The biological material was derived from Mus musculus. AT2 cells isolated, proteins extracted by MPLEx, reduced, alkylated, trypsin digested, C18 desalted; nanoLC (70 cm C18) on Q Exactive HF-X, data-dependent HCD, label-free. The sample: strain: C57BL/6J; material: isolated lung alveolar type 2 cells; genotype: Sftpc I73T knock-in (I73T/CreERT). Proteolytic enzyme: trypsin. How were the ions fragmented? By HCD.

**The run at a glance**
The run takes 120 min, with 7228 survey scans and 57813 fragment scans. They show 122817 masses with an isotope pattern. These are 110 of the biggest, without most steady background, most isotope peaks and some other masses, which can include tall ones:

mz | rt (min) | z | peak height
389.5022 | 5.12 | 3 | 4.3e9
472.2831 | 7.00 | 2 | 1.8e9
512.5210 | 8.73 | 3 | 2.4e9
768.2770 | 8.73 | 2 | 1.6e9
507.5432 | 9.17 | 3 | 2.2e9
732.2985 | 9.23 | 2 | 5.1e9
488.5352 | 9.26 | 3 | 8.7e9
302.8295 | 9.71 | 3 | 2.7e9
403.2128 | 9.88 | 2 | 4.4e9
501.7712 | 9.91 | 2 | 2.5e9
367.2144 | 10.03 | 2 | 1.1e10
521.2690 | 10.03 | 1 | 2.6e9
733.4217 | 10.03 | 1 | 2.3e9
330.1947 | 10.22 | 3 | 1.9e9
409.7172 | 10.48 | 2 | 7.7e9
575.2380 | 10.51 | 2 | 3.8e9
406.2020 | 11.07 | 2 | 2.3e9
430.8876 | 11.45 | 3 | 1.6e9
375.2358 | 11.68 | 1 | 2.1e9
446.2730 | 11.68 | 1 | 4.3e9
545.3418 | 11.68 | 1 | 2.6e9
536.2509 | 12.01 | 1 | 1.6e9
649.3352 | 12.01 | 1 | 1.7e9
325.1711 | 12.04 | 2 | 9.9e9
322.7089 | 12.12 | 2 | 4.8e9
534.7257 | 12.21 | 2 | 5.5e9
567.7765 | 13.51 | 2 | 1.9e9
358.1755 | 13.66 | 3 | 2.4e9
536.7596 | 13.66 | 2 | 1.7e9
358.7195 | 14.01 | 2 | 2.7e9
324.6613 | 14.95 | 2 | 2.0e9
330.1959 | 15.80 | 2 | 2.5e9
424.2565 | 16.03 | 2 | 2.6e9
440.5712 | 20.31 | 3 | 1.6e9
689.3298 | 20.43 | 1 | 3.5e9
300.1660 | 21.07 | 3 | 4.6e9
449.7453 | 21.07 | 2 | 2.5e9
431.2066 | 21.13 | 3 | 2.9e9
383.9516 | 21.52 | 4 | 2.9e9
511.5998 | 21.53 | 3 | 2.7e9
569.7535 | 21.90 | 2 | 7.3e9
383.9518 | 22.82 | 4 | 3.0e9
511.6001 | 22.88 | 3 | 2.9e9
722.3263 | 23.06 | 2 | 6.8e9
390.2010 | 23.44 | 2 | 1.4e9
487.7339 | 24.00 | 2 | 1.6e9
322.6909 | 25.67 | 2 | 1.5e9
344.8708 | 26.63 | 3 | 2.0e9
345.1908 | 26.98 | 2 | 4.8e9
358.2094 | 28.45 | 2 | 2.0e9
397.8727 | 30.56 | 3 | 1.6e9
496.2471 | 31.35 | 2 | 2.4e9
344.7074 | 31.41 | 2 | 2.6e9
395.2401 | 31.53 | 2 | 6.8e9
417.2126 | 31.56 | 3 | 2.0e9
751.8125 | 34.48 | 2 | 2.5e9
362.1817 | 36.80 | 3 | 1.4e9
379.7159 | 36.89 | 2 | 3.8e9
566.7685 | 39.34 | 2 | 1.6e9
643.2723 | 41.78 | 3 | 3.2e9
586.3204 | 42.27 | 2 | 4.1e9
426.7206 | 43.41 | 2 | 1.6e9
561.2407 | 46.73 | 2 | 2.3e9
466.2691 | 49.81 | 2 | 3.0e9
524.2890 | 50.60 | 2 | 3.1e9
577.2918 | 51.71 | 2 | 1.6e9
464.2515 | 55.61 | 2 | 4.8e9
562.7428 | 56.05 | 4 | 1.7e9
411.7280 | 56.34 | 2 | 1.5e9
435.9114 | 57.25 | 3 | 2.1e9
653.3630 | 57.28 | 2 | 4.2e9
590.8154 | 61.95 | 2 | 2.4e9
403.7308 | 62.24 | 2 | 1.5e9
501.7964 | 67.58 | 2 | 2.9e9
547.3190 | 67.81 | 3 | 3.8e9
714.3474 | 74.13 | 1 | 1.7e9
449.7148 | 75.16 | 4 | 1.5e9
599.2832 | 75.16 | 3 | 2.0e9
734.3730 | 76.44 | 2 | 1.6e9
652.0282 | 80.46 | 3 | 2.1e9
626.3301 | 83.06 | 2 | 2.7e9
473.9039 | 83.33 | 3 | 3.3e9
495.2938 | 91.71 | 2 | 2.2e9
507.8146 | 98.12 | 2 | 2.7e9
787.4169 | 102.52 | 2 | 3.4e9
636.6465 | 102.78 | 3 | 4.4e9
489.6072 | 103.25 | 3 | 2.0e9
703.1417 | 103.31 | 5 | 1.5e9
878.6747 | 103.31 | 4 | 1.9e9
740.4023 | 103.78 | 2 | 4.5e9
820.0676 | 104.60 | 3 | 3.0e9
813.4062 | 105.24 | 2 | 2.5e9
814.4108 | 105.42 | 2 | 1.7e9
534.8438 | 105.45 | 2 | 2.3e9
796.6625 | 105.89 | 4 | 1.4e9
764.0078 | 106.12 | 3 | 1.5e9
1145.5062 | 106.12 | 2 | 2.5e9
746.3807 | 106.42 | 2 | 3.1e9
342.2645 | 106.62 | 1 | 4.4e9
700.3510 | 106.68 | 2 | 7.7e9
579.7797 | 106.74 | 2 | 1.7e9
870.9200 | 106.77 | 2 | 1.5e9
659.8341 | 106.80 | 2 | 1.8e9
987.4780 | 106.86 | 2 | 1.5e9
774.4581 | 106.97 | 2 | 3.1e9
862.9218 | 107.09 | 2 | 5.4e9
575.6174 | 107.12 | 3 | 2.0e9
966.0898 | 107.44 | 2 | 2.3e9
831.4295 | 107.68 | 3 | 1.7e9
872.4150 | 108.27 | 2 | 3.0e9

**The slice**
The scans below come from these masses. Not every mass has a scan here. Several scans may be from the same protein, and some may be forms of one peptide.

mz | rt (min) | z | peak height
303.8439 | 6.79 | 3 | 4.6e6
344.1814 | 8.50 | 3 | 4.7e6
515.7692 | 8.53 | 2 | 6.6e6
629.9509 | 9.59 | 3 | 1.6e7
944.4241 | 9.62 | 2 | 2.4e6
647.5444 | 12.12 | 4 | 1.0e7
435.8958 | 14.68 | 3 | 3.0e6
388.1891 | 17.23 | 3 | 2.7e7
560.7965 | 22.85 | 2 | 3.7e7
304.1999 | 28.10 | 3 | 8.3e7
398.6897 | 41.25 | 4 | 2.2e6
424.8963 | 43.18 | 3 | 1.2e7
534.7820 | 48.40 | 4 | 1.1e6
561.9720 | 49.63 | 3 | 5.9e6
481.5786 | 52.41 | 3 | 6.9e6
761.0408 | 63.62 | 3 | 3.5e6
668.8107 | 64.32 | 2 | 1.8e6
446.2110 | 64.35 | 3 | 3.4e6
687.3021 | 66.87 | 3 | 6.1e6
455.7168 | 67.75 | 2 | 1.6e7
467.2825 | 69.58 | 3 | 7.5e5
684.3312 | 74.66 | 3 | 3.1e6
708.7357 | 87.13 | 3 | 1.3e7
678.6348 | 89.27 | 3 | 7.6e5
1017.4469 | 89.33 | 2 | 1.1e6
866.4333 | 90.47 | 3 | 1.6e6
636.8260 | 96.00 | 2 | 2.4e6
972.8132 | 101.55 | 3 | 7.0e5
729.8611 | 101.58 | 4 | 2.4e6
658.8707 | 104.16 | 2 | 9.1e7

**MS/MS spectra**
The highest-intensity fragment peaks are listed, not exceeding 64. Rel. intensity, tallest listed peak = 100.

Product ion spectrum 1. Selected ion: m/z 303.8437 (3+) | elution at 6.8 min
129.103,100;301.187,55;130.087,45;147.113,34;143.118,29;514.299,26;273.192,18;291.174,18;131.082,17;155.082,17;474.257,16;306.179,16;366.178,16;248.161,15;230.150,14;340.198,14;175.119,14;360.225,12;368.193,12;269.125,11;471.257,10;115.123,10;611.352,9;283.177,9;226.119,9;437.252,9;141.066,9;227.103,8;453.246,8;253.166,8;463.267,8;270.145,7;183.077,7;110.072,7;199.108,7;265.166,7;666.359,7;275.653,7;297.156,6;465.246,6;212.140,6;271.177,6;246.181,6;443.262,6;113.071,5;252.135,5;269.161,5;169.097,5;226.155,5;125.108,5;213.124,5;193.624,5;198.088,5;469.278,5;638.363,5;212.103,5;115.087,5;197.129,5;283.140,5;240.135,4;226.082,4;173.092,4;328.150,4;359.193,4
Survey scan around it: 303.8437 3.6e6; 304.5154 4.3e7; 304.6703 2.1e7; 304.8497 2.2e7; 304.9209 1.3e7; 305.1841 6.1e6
ID: NPKTAGPPK
Estimated probability: 0.90
Annotation: 129.103 = y1-H2O | 130.087 = y1-NH3 | 147.113 = y1 | 212.103 = b2 | 226.155 = y2-H2O | 340.198 = b3 | 469.278 = y5 | 638.363 = a7 | 666.359 = b7

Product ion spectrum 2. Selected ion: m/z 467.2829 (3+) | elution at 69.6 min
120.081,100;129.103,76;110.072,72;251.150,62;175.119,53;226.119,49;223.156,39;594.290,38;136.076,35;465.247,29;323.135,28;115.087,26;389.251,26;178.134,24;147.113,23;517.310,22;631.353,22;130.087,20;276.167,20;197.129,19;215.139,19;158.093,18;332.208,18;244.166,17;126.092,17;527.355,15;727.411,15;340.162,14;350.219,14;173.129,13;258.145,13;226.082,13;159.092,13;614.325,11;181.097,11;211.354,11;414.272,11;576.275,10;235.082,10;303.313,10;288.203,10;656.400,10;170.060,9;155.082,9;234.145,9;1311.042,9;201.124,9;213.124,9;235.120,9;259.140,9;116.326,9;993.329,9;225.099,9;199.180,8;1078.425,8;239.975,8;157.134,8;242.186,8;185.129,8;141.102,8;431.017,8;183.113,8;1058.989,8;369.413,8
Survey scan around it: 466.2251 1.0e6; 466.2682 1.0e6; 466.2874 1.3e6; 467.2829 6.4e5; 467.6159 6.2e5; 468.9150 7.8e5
ID: KLTALEINQITR
Estimated probability: 0.99
Annotation: 158.093 = y1-NH3 | 175.119 = y1 | 242.186 = b2 | 259.140 = y2-NH3 | 276.167 = y2 | 389.251 = y3 | 414.272 = b4 | 517.310 = y4 | 527.355 = b5 | 614.325 = y5-NH3 | 631.353 = y5 | 656.400 = b6 | 727.411 = y6-NH3

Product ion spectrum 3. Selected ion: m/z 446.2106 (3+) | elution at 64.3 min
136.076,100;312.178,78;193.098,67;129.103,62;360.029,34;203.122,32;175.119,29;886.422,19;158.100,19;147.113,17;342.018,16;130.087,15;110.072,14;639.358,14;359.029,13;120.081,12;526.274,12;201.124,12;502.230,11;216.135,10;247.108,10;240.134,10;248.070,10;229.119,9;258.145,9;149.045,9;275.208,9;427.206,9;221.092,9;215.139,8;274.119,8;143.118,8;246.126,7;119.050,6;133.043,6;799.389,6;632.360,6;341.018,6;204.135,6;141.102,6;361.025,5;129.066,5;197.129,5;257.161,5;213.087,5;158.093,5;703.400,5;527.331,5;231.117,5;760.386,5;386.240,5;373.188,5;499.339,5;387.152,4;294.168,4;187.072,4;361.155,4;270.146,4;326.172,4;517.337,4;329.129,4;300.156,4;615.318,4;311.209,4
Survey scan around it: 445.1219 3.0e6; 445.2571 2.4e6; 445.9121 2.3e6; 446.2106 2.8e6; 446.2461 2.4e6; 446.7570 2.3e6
ID: GYMVSC[Carbamidomethyl]LVDHR
Estimated probability: 0.99
Annotation: 110.072 = immonium H | 133.043 = immonium C(cam) | 136.076 = immonium Y | 158.093 = y1-NH3 | 175.119 = y1 | 193.098 = a2 | 203.122 = int(MV-CO) | 221.092 = b2 | 231.117 = int(MV) | 248.070 = int(SC[Carbamidomethyl]) | 294.168 = y2-H2O | 312.178 = y2 | 361.155 = int(SC[Carbamidomethyl]L) | 373.188 = int(C[Carbamidomethyl]LV) | 427.206 = y3 | 526.274 = y4 | 639.358 = y5 | 799.389 = y6 | 886.422 = y7

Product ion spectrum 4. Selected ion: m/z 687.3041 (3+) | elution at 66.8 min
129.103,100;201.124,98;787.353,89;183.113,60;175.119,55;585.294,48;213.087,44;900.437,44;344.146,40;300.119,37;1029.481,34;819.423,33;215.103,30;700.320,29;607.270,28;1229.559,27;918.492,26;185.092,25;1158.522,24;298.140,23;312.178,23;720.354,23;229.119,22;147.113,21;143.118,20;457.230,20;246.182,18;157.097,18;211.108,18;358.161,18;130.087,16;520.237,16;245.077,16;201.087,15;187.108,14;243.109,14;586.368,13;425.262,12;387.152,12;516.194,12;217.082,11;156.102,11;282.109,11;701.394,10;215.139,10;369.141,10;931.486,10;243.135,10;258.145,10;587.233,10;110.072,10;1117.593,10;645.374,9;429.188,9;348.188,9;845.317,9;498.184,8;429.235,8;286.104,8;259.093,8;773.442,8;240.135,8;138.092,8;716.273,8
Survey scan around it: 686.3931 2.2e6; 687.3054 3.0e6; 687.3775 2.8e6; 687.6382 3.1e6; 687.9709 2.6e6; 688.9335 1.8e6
ID: EVSPDSSEAEELSDC[Carbamidomethyl]LHR
Estimated probability: 0.99
Annotation: 110.072 = immonium H | 175.119 = y1 | 201.124 = a2 | 211.108 = b2-H2O | 229.119 = b2 | 282.109 = int(SPD-H2O) | 298.140 = b3-H2O | 300.119 = int(SPD) | 312.178 = y2 | 387.152 = int(SPDS) | 425.262 = y3 | 516.194 = int(PDSSE) | 585.294 = y4 | 587.233 = int(PDSSEA) | 700.320 = y5 | 787.353 = y6 | 900.437 = y7 | 1029.481 = y8 | 1158.522 = y9 | 1229.559 = y10

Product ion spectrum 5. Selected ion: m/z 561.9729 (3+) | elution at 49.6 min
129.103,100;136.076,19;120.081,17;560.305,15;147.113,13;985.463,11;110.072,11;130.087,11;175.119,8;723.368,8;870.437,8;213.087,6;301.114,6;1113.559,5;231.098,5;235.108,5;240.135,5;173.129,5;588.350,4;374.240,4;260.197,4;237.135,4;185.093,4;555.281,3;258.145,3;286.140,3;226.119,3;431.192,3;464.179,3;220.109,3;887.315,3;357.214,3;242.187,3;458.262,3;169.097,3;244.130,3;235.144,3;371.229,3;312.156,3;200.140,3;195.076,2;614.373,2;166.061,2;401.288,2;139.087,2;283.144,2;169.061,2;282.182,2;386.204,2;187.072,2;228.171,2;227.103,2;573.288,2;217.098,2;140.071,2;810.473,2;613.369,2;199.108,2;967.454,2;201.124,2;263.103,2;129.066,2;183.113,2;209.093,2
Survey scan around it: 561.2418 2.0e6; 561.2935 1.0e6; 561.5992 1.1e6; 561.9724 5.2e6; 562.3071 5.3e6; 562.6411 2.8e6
ID: IKETVKDFYGENIK
Estimated probability: 0.99
Annotation: 120.081 = immonium F | 129.103 = y1-H2O | 130.087 = y1-NH3 | 136.076 = immonium Y | 147.113 = y1 | 242.187 = b2 | 260.197 = y2 | 301.114 = int(GEN) | 357.214 = y3-NH3 | 371.229 = b3 | 374.240 = y3 | 458.262 = int(KETV) | 464.179 = int(YGEN) | 560.305 = y5 | 723.368 = y6 | 870.437 = y7 | 967.454 = y8-H2O | 985.463 = y8 | 1113.559 = y9

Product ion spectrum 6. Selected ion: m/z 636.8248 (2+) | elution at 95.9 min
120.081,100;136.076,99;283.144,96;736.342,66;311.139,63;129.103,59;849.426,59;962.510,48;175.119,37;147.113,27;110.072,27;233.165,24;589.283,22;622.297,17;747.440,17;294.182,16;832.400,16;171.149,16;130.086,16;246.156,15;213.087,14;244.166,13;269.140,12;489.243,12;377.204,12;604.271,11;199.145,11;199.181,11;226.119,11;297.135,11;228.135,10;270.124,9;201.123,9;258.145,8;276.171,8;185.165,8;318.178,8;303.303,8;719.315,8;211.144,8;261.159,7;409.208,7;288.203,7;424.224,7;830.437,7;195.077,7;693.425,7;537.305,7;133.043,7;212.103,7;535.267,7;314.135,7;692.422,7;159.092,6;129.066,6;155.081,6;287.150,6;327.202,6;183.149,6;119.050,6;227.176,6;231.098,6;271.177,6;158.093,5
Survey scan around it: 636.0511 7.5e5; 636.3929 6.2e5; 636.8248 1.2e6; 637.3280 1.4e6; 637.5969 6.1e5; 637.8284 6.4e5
ID: YFILNSSC[Carbamidomethyl]LR
Estimated probability: 0.99
Annotation: 120.081 = immonium F | 133.043 = immonium C(cam) | 136.076 = immonium Y | 158.093 = y1-NH3 | 175.119 = y1 | 199.181 = int(IL-CO) | 227.176 = int(IL) | 228.135 = int(LN) | 233.165 = int(FI-CO) | 261.159 = int(FI) | 271.177 = y2-NH3 | 283.144 = a2 | 288.203 = y2 | 311.139 = b2 | 424.224 = b3 | 535.267 = y4 | 537.305 = b4 | 622.297 = y5 | 719.315 = y6-NH3 | 736.342 = y6 | 832.400 = y7-NH3 | 849.426 = y7 | 962.510 = y8

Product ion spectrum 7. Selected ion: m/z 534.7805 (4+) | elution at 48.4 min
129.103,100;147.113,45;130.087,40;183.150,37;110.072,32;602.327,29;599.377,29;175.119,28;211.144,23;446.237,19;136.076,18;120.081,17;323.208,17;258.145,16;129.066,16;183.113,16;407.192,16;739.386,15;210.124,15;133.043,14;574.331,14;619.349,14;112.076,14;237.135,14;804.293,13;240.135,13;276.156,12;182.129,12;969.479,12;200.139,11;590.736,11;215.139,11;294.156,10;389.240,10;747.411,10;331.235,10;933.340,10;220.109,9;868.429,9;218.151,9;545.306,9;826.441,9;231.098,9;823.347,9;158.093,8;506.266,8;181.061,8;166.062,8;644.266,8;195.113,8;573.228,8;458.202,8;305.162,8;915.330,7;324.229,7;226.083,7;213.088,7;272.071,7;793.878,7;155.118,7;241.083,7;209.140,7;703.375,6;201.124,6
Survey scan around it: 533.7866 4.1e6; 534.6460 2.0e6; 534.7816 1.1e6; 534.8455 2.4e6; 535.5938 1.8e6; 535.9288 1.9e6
ID: QVIPLTEEEKTEHGVAAER
Estimated probability: 0.90
Annotation: 110.072 = immonium H | 158.093 = y1-NH3 | 175.119 = y1 | 200.139 = a2 | 210.124 = b2-H2O | 294.156 = int(HGV) | 323.208 = b3-H2O | 324.229 = int(IPL) | 446.237 = y4 | 545.306 = y5 | 602.327 = y6 | 739.386 = y7 | 868.429 = y8 | 969.479 = y9

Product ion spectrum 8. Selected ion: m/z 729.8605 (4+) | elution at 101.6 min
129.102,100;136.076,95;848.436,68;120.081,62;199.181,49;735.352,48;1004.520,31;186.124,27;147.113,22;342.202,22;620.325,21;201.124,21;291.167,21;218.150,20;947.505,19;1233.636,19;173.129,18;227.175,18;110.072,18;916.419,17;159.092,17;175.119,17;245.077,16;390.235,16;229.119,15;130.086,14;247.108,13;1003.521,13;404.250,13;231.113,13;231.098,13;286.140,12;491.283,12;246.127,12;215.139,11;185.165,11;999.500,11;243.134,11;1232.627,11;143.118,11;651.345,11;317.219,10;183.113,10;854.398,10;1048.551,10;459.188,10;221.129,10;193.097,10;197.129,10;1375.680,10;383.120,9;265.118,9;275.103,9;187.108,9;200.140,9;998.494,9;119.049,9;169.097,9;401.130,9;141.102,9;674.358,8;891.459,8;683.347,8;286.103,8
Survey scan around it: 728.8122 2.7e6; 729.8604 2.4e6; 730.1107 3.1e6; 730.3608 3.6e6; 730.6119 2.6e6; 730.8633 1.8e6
ID: GKPVQHFMNTSTFTEYTVLDESSVAK
Estimated probability: 0.90
Annotation: 110.072 = immonium H | 120.081 = immonium F | 129.102 = y1-H2O | 130.086 = y1-NH3 | 136.076 = immonium Y | 147.113 = y1 | 169.097 = b2-NH3 | 183.113 = b4-NH3^2+ | 186.124 = b2 | 187.108 = int(SV) | 197.129 = int(PV) | 200.140 = y2-H2O | 201.124 = y2-NH3 | 218.150 = y2 | 229.119 = int(LD) | 231.098 = int(TE) | 245.077 = int(DE) | 247.108 = int(YT-H2O) | 265.118 = int(YT) | 317.219 = y3 | 404.250 = y4 | 491.283 = y5 | 620.325 = y6 | 735.352 = y7 | 848.436 = y8 | 947.505 = y9 | 1048.551 = y10
Probable co-eluting peptide: LLEASHAFEVSDTGNLIVSGK (3+, m/z 729.72): 227.175 = b2 | 291.167 = y3 | 390.235 = y4 | 651.345 = b6 | 998.494 = b9

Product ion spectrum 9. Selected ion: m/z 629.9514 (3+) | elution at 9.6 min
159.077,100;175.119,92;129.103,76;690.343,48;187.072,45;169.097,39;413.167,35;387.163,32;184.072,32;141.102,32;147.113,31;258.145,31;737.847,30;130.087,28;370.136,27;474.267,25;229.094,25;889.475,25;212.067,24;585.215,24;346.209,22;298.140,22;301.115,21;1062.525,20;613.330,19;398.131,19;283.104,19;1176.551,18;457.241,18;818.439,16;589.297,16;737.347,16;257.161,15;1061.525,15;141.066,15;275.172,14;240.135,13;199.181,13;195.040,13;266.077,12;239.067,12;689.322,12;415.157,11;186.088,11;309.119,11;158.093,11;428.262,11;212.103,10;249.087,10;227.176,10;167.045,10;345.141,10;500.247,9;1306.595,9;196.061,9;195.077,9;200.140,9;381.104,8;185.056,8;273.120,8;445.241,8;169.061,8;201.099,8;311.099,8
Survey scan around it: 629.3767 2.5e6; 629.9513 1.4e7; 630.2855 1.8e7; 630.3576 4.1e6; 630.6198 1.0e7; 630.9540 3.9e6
ID: DANNPAEN[Deamidated]GDAKTDQAQK
Estimated probability: 0.98
Annotation: 129.103 = y1-H2O | 130.087 = y1-NH3 | 141.102 = int(PA-CO) | 147.113 = y1 | 158.093 = int(AN-CO) | 159.077 = a2 | 169.061 = b2-H2O | 169.097 = int(PA) | 186.088 = int(AN) | 187.072 = b2 | 200.140 = int(AK) | 201.099 = int(NN-CO) | 212.103 = int(NP) | 229.094 = int(NN) | 257.161 = y2-H2O | 258.145 = y2-NH3 | 273.120 = a3 | 275.172 = y2 | 283.104 = b3-H2O | 298.140 = int(PAE) | 301.115 = b3 | 345.141 = int(TDQ) | 346.209 = y3 | 387.163 = a4 | 398.131 = b4-NH3 | 413.167 = int(PAEN[Deamidated]) | 415.157 = b4 | 445.241 = y8^2+ | 457.241 = y4-NH3 | 474.267 = y4 | 585.215 = int(PAEN[Deamidated]GD) | 589.297 = y5 | 690.343 = y6 | 737.347 = y14^2+ | 818.439 = y7 | 889.475 = y8 | 1061.525 = y10 | 1062.525 = y10 isotope | 1176.551 = y11

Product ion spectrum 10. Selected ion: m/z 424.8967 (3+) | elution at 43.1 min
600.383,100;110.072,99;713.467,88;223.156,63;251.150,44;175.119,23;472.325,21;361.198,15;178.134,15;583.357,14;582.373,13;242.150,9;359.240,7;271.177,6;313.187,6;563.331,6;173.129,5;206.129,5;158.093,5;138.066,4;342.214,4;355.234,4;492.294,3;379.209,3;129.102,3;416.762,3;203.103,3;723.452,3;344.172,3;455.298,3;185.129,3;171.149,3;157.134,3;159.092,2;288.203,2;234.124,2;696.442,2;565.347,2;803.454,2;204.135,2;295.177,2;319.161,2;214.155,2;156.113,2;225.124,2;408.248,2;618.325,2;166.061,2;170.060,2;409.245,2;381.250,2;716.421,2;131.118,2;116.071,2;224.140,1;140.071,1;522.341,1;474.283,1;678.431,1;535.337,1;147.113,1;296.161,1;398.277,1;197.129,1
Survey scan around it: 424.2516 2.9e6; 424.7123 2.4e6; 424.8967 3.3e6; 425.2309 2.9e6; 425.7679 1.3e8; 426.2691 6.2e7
ID: TVDGPSGK[Carbamidomethyl]LWR
Estimated probability: 0.40
Annotation: 158.093 = y1-NH3 | 159.092 = immonium W | 173.129 = a2 | 175.119 = y1 | 344.172 = y2-NH3 | 361.198 = y2 | 474.283 = y3 | 716.421 = y5 | 803.454 = y6

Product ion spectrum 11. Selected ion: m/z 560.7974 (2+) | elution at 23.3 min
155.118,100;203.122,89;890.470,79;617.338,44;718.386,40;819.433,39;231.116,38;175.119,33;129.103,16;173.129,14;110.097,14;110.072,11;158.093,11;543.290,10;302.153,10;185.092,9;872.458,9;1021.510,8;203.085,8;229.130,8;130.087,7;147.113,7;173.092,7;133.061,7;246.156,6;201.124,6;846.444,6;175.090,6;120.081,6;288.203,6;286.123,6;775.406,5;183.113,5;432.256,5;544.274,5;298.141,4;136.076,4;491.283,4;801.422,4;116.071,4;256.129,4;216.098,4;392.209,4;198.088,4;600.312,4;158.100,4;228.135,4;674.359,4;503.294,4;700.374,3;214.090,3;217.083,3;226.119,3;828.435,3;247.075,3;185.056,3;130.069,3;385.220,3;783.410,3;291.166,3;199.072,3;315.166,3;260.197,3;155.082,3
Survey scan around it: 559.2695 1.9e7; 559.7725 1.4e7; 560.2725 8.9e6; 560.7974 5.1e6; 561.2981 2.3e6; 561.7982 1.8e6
ID: VMATTGGTNLR
Estimated probability: 0.90
Annotation: 155.082 = int(AT-H2O) | 158.093 = y1-NH3 | 173.092 = int(AT) | 175.090 = int(MA-CO) | 175.119 = y1 | 198.088 = int(TN-H2O) | 203.085 = int(MA) | 203.122 = a2 | 216.098 = int(TN) | 228.135 = int(NL) | 231.116 = b2 | 288.203 = y2 | 302.153 = b3 | 385.220 = y3-NH3 | 503.294 = y4 | 543.290 = y5-NH3 | 600.312 = y6-NH3 | 617.338 = y6 | 700.374 = y7-H2O | 718.386 = y7 | 801.422 = y8-H2O | 819.433 = y8 | 872.458 = y9-H2O | 890.470 = y9 | 1021.510 = y10

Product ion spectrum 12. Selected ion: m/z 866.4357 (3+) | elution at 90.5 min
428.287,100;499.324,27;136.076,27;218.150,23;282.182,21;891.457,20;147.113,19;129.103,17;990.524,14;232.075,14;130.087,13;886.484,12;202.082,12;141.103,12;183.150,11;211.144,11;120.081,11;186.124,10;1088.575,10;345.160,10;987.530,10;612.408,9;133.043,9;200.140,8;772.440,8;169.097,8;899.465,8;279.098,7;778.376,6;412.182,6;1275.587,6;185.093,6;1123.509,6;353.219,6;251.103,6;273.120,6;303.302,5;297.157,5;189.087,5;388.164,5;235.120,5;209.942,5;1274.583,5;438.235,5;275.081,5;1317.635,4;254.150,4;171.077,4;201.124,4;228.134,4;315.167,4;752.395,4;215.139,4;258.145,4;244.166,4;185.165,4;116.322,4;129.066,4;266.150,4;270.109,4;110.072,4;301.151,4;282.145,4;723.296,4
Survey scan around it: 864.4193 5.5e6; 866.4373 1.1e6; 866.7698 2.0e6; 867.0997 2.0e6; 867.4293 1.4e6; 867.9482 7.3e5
ID: YDNSLK[Carbamidomethyl]IVSNASC[Carbamidomethyl]TTNC[Carbamidomethyl]LAPLAK
Estimated probability: 0.65
Annotation: 129.103 = y1-H2O | 130.087 = y1-NH3 | 133.043 = immonium C(cam) | 136.076 = immonium Y | 141.103 = int(AP-CO) | 147.113 = y1 | 169.097 = int(AP) | 183.150 = int(PL-CO) | 200.140 = y2-H2O | 201.124 = y2-NH3 | 202.082 = int(NS) | 211.144 = int(PL) | 218.150 = y2 | 251.103 = a2 | 273.120 = int(SNA) | 275.081 = int(NC[Carbamidomethyl]) | 279.098 = b2 | 282.182 = int(LAP) | 297.157 = int(NSL-H2O) | 301.151 = int(VSN) | 315.167 = int(NSL) | 345.160 = int(C[Carbamidomethyl]LA) | 353.219 = int(APLA) | 388.164 = int(NC[Carbamidomethyl]L) | 428.287 = y4 | 499.324 = y5 | 612.408 = y6 | 772.440 = y7 | 778.376 = b6 | 886.484 = y8 | 891.457 = b7 | 987.530 = y9 | 990.524 = b8 | 1088.575 = y10 | 1317.635 = y12-H2O

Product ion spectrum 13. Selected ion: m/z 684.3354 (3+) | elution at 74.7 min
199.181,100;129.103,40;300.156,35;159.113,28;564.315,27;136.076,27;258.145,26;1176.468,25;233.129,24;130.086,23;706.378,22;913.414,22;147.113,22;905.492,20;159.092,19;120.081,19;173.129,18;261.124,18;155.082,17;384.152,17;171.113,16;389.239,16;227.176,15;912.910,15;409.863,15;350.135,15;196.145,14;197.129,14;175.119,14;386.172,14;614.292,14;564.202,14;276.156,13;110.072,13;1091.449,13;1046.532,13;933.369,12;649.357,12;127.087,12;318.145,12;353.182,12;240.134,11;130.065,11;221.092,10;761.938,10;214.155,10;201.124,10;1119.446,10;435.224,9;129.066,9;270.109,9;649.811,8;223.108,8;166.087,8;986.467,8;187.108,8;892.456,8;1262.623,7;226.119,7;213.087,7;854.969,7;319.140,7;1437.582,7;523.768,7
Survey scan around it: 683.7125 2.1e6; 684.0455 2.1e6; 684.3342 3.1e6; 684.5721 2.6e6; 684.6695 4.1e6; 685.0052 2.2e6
ID: IISC[Carbamidomethyl]C[Carbamidomethyl]RPASNWGPYLEK
Estimated probability: 0.90
Annotation: 129.103 = y1-H2O | 130.086 = y1-NH3 | 136.076 = immonium Y | 147.113 = y1 | 159.092 = immonium W | 199.181 = a2 | 227.176 = b2 | 258.145 = y2-H2O | 276.156 = y2 | 318.145 = int(GPY) | 389.239 = y3 | 564.202 = int(SC[Carbamidomethyl]C[Carbamidomethyl]R) | 649.357 = y5 | 706.378 = y6 | 892.456 = y7 | 912.910 = y15^2+ | 913.414 = y15^2+ isotope

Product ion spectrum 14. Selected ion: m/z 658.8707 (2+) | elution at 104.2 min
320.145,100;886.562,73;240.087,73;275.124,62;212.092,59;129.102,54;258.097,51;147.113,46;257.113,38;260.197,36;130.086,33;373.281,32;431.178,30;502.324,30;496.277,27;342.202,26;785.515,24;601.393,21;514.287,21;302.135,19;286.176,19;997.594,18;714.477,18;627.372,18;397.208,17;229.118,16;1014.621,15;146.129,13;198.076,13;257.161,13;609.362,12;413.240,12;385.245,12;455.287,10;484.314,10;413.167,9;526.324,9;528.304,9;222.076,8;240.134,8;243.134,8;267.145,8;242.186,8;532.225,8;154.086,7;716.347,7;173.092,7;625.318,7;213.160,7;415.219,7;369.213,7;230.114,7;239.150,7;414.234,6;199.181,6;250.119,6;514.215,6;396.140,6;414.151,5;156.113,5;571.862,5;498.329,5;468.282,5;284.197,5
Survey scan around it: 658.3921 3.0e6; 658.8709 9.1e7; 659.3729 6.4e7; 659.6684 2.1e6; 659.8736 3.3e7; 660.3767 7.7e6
ID: unidentified

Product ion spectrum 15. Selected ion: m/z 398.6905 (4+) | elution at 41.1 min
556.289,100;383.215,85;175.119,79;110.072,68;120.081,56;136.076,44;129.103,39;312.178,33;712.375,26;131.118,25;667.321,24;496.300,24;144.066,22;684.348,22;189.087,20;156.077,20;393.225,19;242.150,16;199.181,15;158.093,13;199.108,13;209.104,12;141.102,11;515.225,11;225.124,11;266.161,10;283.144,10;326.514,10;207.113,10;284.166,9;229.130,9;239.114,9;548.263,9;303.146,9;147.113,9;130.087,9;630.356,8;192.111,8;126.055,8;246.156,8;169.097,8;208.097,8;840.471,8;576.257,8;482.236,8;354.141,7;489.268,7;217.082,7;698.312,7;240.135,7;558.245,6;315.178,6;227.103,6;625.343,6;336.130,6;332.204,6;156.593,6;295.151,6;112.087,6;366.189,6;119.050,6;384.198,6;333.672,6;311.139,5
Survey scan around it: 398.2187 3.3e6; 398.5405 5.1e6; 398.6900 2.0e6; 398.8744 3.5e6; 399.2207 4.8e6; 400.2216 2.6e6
ID: unidentified
Several fragments fit a peptide of similar m/z: DTHKSEIAHR (3+, m/z 398.54): 175.119 = y1 | 217.082 = b2 | 312.178 = y2 | 354.141 = b3 | 383.215 = y3 | 482.236 = b4 | 496.300 = y4 | 625.343 = y5 | 698.312 = b6 | 712.375 = y6 | 840.471 = y7

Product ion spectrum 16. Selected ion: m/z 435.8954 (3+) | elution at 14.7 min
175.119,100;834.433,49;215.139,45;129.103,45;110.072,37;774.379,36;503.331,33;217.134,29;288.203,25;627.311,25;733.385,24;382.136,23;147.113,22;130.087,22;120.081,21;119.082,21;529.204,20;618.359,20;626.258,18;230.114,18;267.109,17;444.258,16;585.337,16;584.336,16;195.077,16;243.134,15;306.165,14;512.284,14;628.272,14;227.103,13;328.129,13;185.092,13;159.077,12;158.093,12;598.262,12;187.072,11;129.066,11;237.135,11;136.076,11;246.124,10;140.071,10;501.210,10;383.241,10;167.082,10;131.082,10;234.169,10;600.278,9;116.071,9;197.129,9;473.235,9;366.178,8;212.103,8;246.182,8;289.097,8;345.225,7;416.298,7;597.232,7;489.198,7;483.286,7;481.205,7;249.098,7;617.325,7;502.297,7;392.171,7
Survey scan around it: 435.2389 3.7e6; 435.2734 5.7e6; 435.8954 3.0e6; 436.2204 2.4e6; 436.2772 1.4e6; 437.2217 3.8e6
ID: LETQTDDSKLR
Estimated probability: 0.99
Annotation: 158.093 = y1-NH3 | 175.119 = y1 | 215.139 = a2 | 243.134 = b2 | 288.203 = y2 | 416.298 = y3 | 473.235 = y8-NH3^2+ | 503.331 = y4 | 618.359 = y5 | 733.385 = y6 | 834.433 = y7

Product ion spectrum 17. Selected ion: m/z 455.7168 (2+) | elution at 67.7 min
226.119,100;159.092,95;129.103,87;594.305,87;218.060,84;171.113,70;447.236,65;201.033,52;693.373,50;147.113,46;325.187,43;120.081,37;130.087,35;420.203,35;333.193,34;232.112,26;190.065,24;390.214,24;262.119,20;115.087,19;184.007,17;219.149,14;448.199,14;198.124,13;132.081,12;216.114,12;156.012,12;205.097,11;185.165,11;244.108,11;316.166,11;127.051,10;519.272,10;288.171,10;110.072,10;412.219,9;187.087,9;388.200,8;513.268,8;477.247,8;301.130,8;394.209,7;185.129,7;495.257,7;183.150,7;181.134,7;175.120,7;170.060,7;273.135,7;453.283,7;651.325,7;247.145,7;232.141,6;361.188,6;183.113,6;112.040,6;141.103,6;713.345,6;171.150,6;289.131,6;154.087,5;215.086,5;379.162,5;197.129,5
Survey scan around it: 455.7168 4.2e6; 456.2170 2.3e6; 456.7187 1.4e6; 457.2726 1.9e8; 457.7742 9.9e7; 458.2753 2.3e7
ID: GC[Carbamidomethyl]VFGGWK
Estimated probability: 0.99
Annotation: 120.081 = immonium F | 129.103 = y1-H2O | 130.087 = y1-NH3 | 147.113 = y1 | 159.092 = immonium W | 190.065 = a2 | 205.097 = int(FG) | 216.114 = int(GW-CO) | 218.060 = b2 | 219.149 = int(VF-CO) | 244.108 = int(GW) | 247.145 = int(VF) | 262.119 = int(FGG) | 289.131 = a3 | 301.130 = int(GGW) | 316.166 = y2-NH3 | 333.193 = y2 | 361.188 = int(VFGG) | 390.214 = y3 | 447.236 = y4 | 448.199 = int(FGGW) | 594.305 = y5 | 693.373 = y6

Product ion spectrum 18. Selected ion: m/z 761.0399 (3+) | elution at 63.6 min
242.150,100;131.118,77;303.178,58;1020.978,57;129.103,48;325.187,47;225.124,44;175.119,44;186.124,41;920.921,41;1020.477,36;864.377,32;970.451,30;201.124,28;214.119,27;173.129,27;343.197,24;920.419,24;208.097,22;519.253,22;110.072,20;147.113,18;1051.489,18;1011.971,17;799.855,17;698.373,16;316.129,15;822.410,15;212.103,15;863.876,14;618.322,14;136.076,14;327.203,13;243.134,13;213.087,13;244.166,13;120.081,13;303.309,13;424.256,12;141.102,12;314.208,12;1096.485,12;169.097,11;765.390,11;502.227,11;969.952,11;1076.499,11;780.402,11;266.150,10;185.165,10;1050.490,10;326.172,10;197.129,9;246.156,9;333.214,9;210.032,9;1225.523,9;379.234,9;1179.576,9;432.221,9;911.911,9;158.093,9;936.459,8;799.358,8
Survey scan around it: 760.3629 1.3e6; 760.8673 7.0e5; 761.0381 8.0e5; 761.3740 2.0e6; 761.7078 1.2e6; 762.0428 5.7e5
ID: LQTVLESERENC[Carbamidomethyl]GFVSEQR
Estimated probability: 0.99
Annotation: 120.081 = immonium F | 158.093 = y1-NH3 | 173.129 = int(TV-CO) | 175.119 = y1 | 201.124 = int(TV) | 225.124 = b2-NH3 | 242.150 = b2 | 243.134 = int(LE) | 303.178 = y2 | 314.208 = int(TVL) | 325.187 = b3-H2O | 326.172 = b3-NH3 | 343.197 = b3 | 424.256 = b4-H2O | 432.221 = y3 | 502.227 = y4-NH3 | 519.253 = y4 | 618.322 = y5 | 765.390 = y6 | 799.358 = y13^2+ | 822.410 = y7 | 863.876 = y14^2+ | 911.911 = y15-NH3^2+ | 920.419 = y15^2+ | 920.921 = y15^2+ isotope | 969.952 = y16^2+ | 1011.971 = y17-NH3^2+ | 1020.477 = y17^2+ | 1020.978 = y17^2+ isotope | 1096.485 = y9 | 1225.523 = y10

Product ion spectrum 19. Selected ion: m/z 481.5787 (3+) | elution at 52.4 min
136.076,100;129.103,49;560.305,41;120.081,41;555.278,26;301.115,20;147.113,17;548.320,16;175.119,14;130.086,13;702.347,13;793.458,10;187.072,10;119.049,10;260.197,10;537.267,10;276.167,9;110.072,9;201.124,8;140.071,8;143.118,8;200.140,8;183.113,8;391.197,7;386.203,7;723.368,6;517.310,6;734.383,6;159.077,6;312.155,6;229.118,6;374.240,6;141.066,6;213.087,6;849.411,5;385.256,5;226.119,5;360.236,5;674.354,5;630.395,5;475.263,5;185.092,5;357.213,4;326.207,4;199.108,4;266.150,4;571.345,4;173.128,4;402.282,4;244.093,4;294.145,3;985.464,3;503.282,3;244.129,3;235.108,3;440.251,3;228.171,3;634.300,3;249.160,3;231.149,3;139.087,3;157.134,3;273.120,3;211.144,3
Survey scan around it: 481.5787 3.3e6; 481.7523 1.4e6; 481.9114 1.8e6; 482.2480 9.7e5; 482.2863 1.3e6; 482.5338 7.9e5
Compared with scan 5, the neutral mass is about 241.18 Da lighter. The peaks in common include that scan's y1, y2, y3, y5, y6 and y8.
ID: ETVKDFYGENIK
Estimated probability: 0.99
Annotation: 120.081 = immonium F | 129.103 = y1-H2O | 130.086 = y1-NH3 | 136.076 = immonium Y | 147.113 = y1 | 159.077 = int(GE-CO) | 173.128 = int(TV-CO) | 183.113 = int(TV-H2O) | 187.072 = int(GE) | 201.124 = int(TV) | 213.087 = b2-H2O | 228.171 = int(VK) | 244.093 = int(EN) | 244.129 = int(KD) | 260.197 = y2 | 301.115 = int(GEN) | 312.155 = b3-H2O | 357.213 = y3-NH3 | 374.240 = y3 | 391.197 = int(KDF) | 440.251 = b4-H2O | 503.282 = y4 | 555.278 = b5-H2O | 560.305 = y5 | 702.347 = b6-H2O | 723.368 = y6 | 985.464 = y8

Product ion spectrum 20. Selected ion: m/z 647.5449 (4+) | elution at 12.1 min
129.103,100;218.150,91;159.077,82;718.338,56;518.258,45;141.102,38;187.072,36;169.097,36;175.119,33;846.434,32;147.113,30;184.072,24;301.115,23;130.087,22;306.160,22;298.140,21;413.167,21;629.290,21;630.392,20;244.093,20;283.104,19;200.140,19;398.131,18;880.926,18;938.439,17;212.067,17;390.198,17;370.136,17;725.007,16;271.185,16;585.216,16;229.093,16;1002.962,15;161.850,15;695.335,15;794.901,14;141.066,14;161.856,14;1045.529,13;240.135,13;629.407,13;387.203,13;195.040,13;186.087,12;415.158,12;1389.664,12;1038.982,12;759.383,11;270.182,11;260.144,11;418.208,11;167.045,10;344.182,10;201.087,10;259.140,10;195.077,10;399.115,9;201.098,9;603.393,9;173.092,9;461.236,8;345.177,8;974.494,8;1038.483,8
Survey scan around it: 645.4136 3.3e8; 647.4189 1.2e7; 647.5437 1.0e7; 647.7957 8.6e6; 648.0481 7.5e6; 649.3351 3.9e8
Against scan 9, this peptide measures about 699.32 Da heavier. The peaks in common include that scan's b2, b3, b4 and y1. Shifted by that mass, divided by the ion's charge: scan 9's y2 to 974.494 (y10 here), y3 to 1045.529 (y11 here), y6 to 1389.664 (y14 here), y8^2+ to 794.901 (y16^2+ here).
ID: DANNPAEN[Deamidated]GDAKTDQAQKAEGAGDAK
Estimated probability: 0.98
Annotation: 129.103 = y1-H2O | 130.087 = y1-NH3 | 141.102 = int(PA-CO) | 147.113 = y1 | 159.077 = a2 | 169.097 = int(PA) | 173.092 = int(AE-CO) | 186.087 = int(AN) | 187.072 = b2 | 200.140 = y2-H2O | 201.087 = int(AE) | 201.098 = int(NN-CO) | 218.150 = y2 | 229.093 = int(NN) | 244.093 = int(DQ) | 283.104 = b3-H2O | 298.140 = int(PAE) | 301.115 = b3 | 345.177 = int(KTD) | 390.198 = y4 | 398.131 = b4-NH3 | 413.167 = int(PAEN[Deamidated]) | 415.158 = b4 | 461.236 = y5 | 518.258 = y6 | 585.216 = int(PAEN[Deamidated]GD) | 629.290 = y7-H2O | 695.335 = y14^2+ | 718.338 = y8 | 725.007 = y22^3+ | 759.383 = y15^2+ | 794.901 = y16^2+ | 846.434 = y9 | 880.926 = y18^2+ | 938.439 = y19^2+ | 974.494 = y10 | 1002.962 = y20^2+ | 1038.483 = y21^2+ | 1038.982 = y21^2+ isotope | 1045.529 = y11 | 1389.664 = y14

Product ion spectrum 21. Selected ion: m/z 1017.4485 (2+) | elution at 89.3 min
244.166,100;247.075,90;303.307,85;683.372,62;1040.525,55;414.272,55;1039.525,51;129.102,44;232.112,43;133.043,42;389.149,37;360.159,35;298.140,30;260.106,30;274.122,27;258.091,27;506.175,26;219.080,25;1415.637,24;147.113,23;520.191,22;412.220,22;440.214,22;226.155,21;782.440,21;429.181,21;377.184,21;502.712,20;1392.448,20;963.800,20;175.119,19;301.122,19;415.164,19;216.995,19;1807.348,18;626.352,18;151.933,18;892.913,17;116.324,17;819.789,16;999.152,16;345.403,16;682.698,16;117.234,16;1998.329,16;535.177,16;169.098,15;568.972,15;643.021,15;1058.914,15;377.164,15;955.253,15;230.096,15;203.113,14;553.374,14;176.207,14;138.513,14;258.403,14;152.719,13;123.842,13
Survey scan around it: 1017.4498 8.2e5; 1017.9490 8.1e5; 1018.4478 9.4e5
ID: MDIC[Carbamidomethyl]VSEC[Carbamidomethyl]PC[Carbamidomethyl]VGPDGLPK
Estimated probability: 0.99
Annotation: 129.102 = y1-H2O | 133.043 = immonium C(cam) | 147.113 = y1 | 219.080 = a2 | 226.155 = y2-H2O | 244.166 = y2 | 247.075 = b2 | 360.159 = b3 | 389.149 = int(DIC[Carbamidomethyl]) | 414.272 = y4 | 520.191 = b4 | 626.352 = y6 | 683.372 = y7 | 782.440 = y8 | 1039.525 = y10 | 1040.525 = y10 isotope | 1415.637 = y13

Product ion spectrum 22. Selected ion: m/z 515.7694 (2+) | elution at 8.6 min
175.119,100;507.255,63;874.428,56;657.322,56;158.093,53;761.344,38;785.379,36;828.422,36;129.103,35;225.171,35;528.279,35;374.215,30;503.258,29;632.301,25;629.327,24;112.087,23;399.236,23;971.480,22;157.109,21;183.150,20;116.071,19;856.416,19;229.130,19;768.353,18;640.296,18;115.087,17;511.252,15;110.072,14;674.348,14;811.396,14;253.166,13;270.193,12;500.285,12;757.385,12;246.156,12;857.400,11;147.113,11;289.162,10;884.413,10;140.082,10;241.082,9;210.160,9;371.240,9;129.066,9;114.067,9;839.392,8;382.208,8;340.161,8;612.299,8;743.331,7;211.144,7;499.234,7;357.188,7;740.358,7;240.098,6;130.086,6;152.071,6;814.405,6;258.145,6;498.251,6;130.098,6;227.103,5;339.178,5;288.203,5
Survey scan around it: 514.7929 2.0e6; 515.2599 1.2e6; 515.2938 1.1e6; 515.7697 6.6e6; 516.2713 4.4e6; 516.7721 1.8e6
ID: RLEEEQAR
Estimated probability: 0.99
Annotation: 112.087 = immonium R-NH3 | 157.109 = y1-H2O | 158.093 = y1-NH3 | 175.119 = y1 | 229.130 = y2-NH3 | 246.156 = y2 | 253.166 = b2-NH3 | 270.193 = b2 | 357.188 = y3-NH3 | 371.240 = a3 | 374.215 = y3 | 382.208 = b3-NH3 | 399.236 = b3 | 500.285 = a4 | 503.258 = y4 | 507.255 = precursor-NH3^2+ | 511.252 = b4-NH3 | 528.279 = b4 | 629.327 = a5 | 632.301 = y5 | 640.296 = b5-NH3 | 657.322 = b5 | 743.331 = y6-H2O | 757.385 = a6 | 761.344 = y6 | 768.353 = b6-NH3 | 785.379 = b6 | 828.422 = a7 | 839.392 = b7-NH3 | 856.416 = b7 | 857.400 = y7-NH3 | 874.428 = y7

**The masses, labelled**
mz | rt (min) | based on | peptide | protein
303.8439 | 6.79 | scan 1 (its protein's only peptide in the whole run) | NPKTAGPPK | Brpf1 (rests on one peptide)
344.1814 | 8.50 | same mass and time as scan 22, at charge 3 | RLEEEQAR | Map7
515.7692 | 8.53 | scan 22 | RLEEEQAR | Map7
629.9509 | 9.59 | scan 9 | DANNPAEN[Deamidated]GDAKTDQAQK | Hmgn2
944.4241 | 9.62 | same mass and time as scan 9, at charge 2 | DANNPAEN[Deamidated]GDAKTDQAQK | Hmgn2
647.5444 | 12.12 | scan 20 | DANNPAEN[Deamidated]GDAKTDQAQKAEGAGDAK | Hmgn2
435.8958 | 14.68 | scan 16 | LETQTDDSKLR | Wdr35
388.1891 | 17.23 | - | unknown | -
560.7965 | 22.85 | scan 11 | VMATTGGTNLR | Ddx6
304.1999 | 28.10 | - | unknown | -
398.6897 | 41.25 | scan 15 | unknown | -
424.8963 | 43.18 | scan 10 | TVDGPSGK[Carbamidomethyl]LWR (only a guess) | Gapdh, if the peptide is right
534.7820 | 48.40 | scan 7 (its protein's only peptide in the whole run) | QVIPLTEEEKTEHGVAAER | Acot11 (rests on one peptide)
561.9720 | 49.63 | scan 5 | IKETVKDFYGENIK | Aldh3a2
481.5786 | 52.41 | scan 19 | ETVKDFYGENIK | Aldh3a2
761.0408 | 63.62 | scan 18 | LQTVLESERENC[Carbamidomethyl]GFVSEQR | Sclt1
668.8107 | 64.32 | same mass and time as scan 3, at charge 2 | GYMVSC[Carbamidomethyl]LVDHR | Glg1
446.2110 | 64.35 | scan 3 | GYMVSC[Carbamidomethyl]LVDHR | Glg1
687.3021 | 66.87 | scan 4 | EVSPDSSEAEELSDC[Carbamidomethyl]LHR | Clcc1
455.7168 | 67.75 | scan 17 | GC[Carbamidomethyl]VFGGWK | Adh7
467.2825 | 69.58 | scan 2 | KLTALEINQITR | Wdr35
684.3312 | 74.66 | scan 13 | IISC[Carbamidomethyl]C[Carbamidomethyl]RPASNWGPYLEK | Slc6a14
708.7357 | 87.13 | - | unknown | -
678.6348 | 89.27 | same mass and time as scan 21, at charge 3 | MDIC[Carbamidomethyl]VSEC[Carbamidomethyl]PC[Carbamidomethyl]VGPDGLPK | Muc5b
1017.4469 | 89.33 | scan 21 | MDIC[Carbamidomethyl]VSEC[Carbamidomethyl]PC[Carbamidomethyl]VGPDGLPK | Muc5b
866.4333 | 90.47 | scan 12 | YDNSLK[Carbamidomethyl]IVSNASC[Carbamidomethyl]TTNC[Carbamidomethyl]LAPLAK (uncertain) | Gapdh, if the peptide is right
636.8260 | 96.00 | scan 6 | YFILNSSC[Carbamidomethyl]LR | Arap1
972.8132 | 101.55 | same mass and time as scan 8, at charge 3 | GKPVQHFMNTSTFTEYTVLDESSVAK | Adh7
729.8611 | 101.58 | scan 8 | GKPVQHFMNTSTFTEYTVLDESSVAK | Adh7
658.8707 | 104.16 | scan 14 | unknown | -

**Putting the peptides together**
- Scans 2 and 16: 2 peptides of WD repeat-containing protein 35 (Wdr35, Q8BND3). These scans cover residues 43-53 and 459-470 of its 1181 residues.
- Scans 5 and 19: 2 peptides of Aldehyde dehydrogenase family 3 member A2 (Aldh3a2, P47740). These scans cover residues 261-274 of its 484 residues.
- Scans 8 and 17: 2 peptides of All-trans-retinol dehydrogenase [NAD(+)] ADH7 (Adh7, Q64437). These scans cover residues 134-159 and 316-323 of its 374 residues.
- Scans 9 and 20: 2 peptides of Non-histone chromosomal protein HMG-17 (Hmgn2, P09602). These scans cover residues 65-90 of its 90 residues.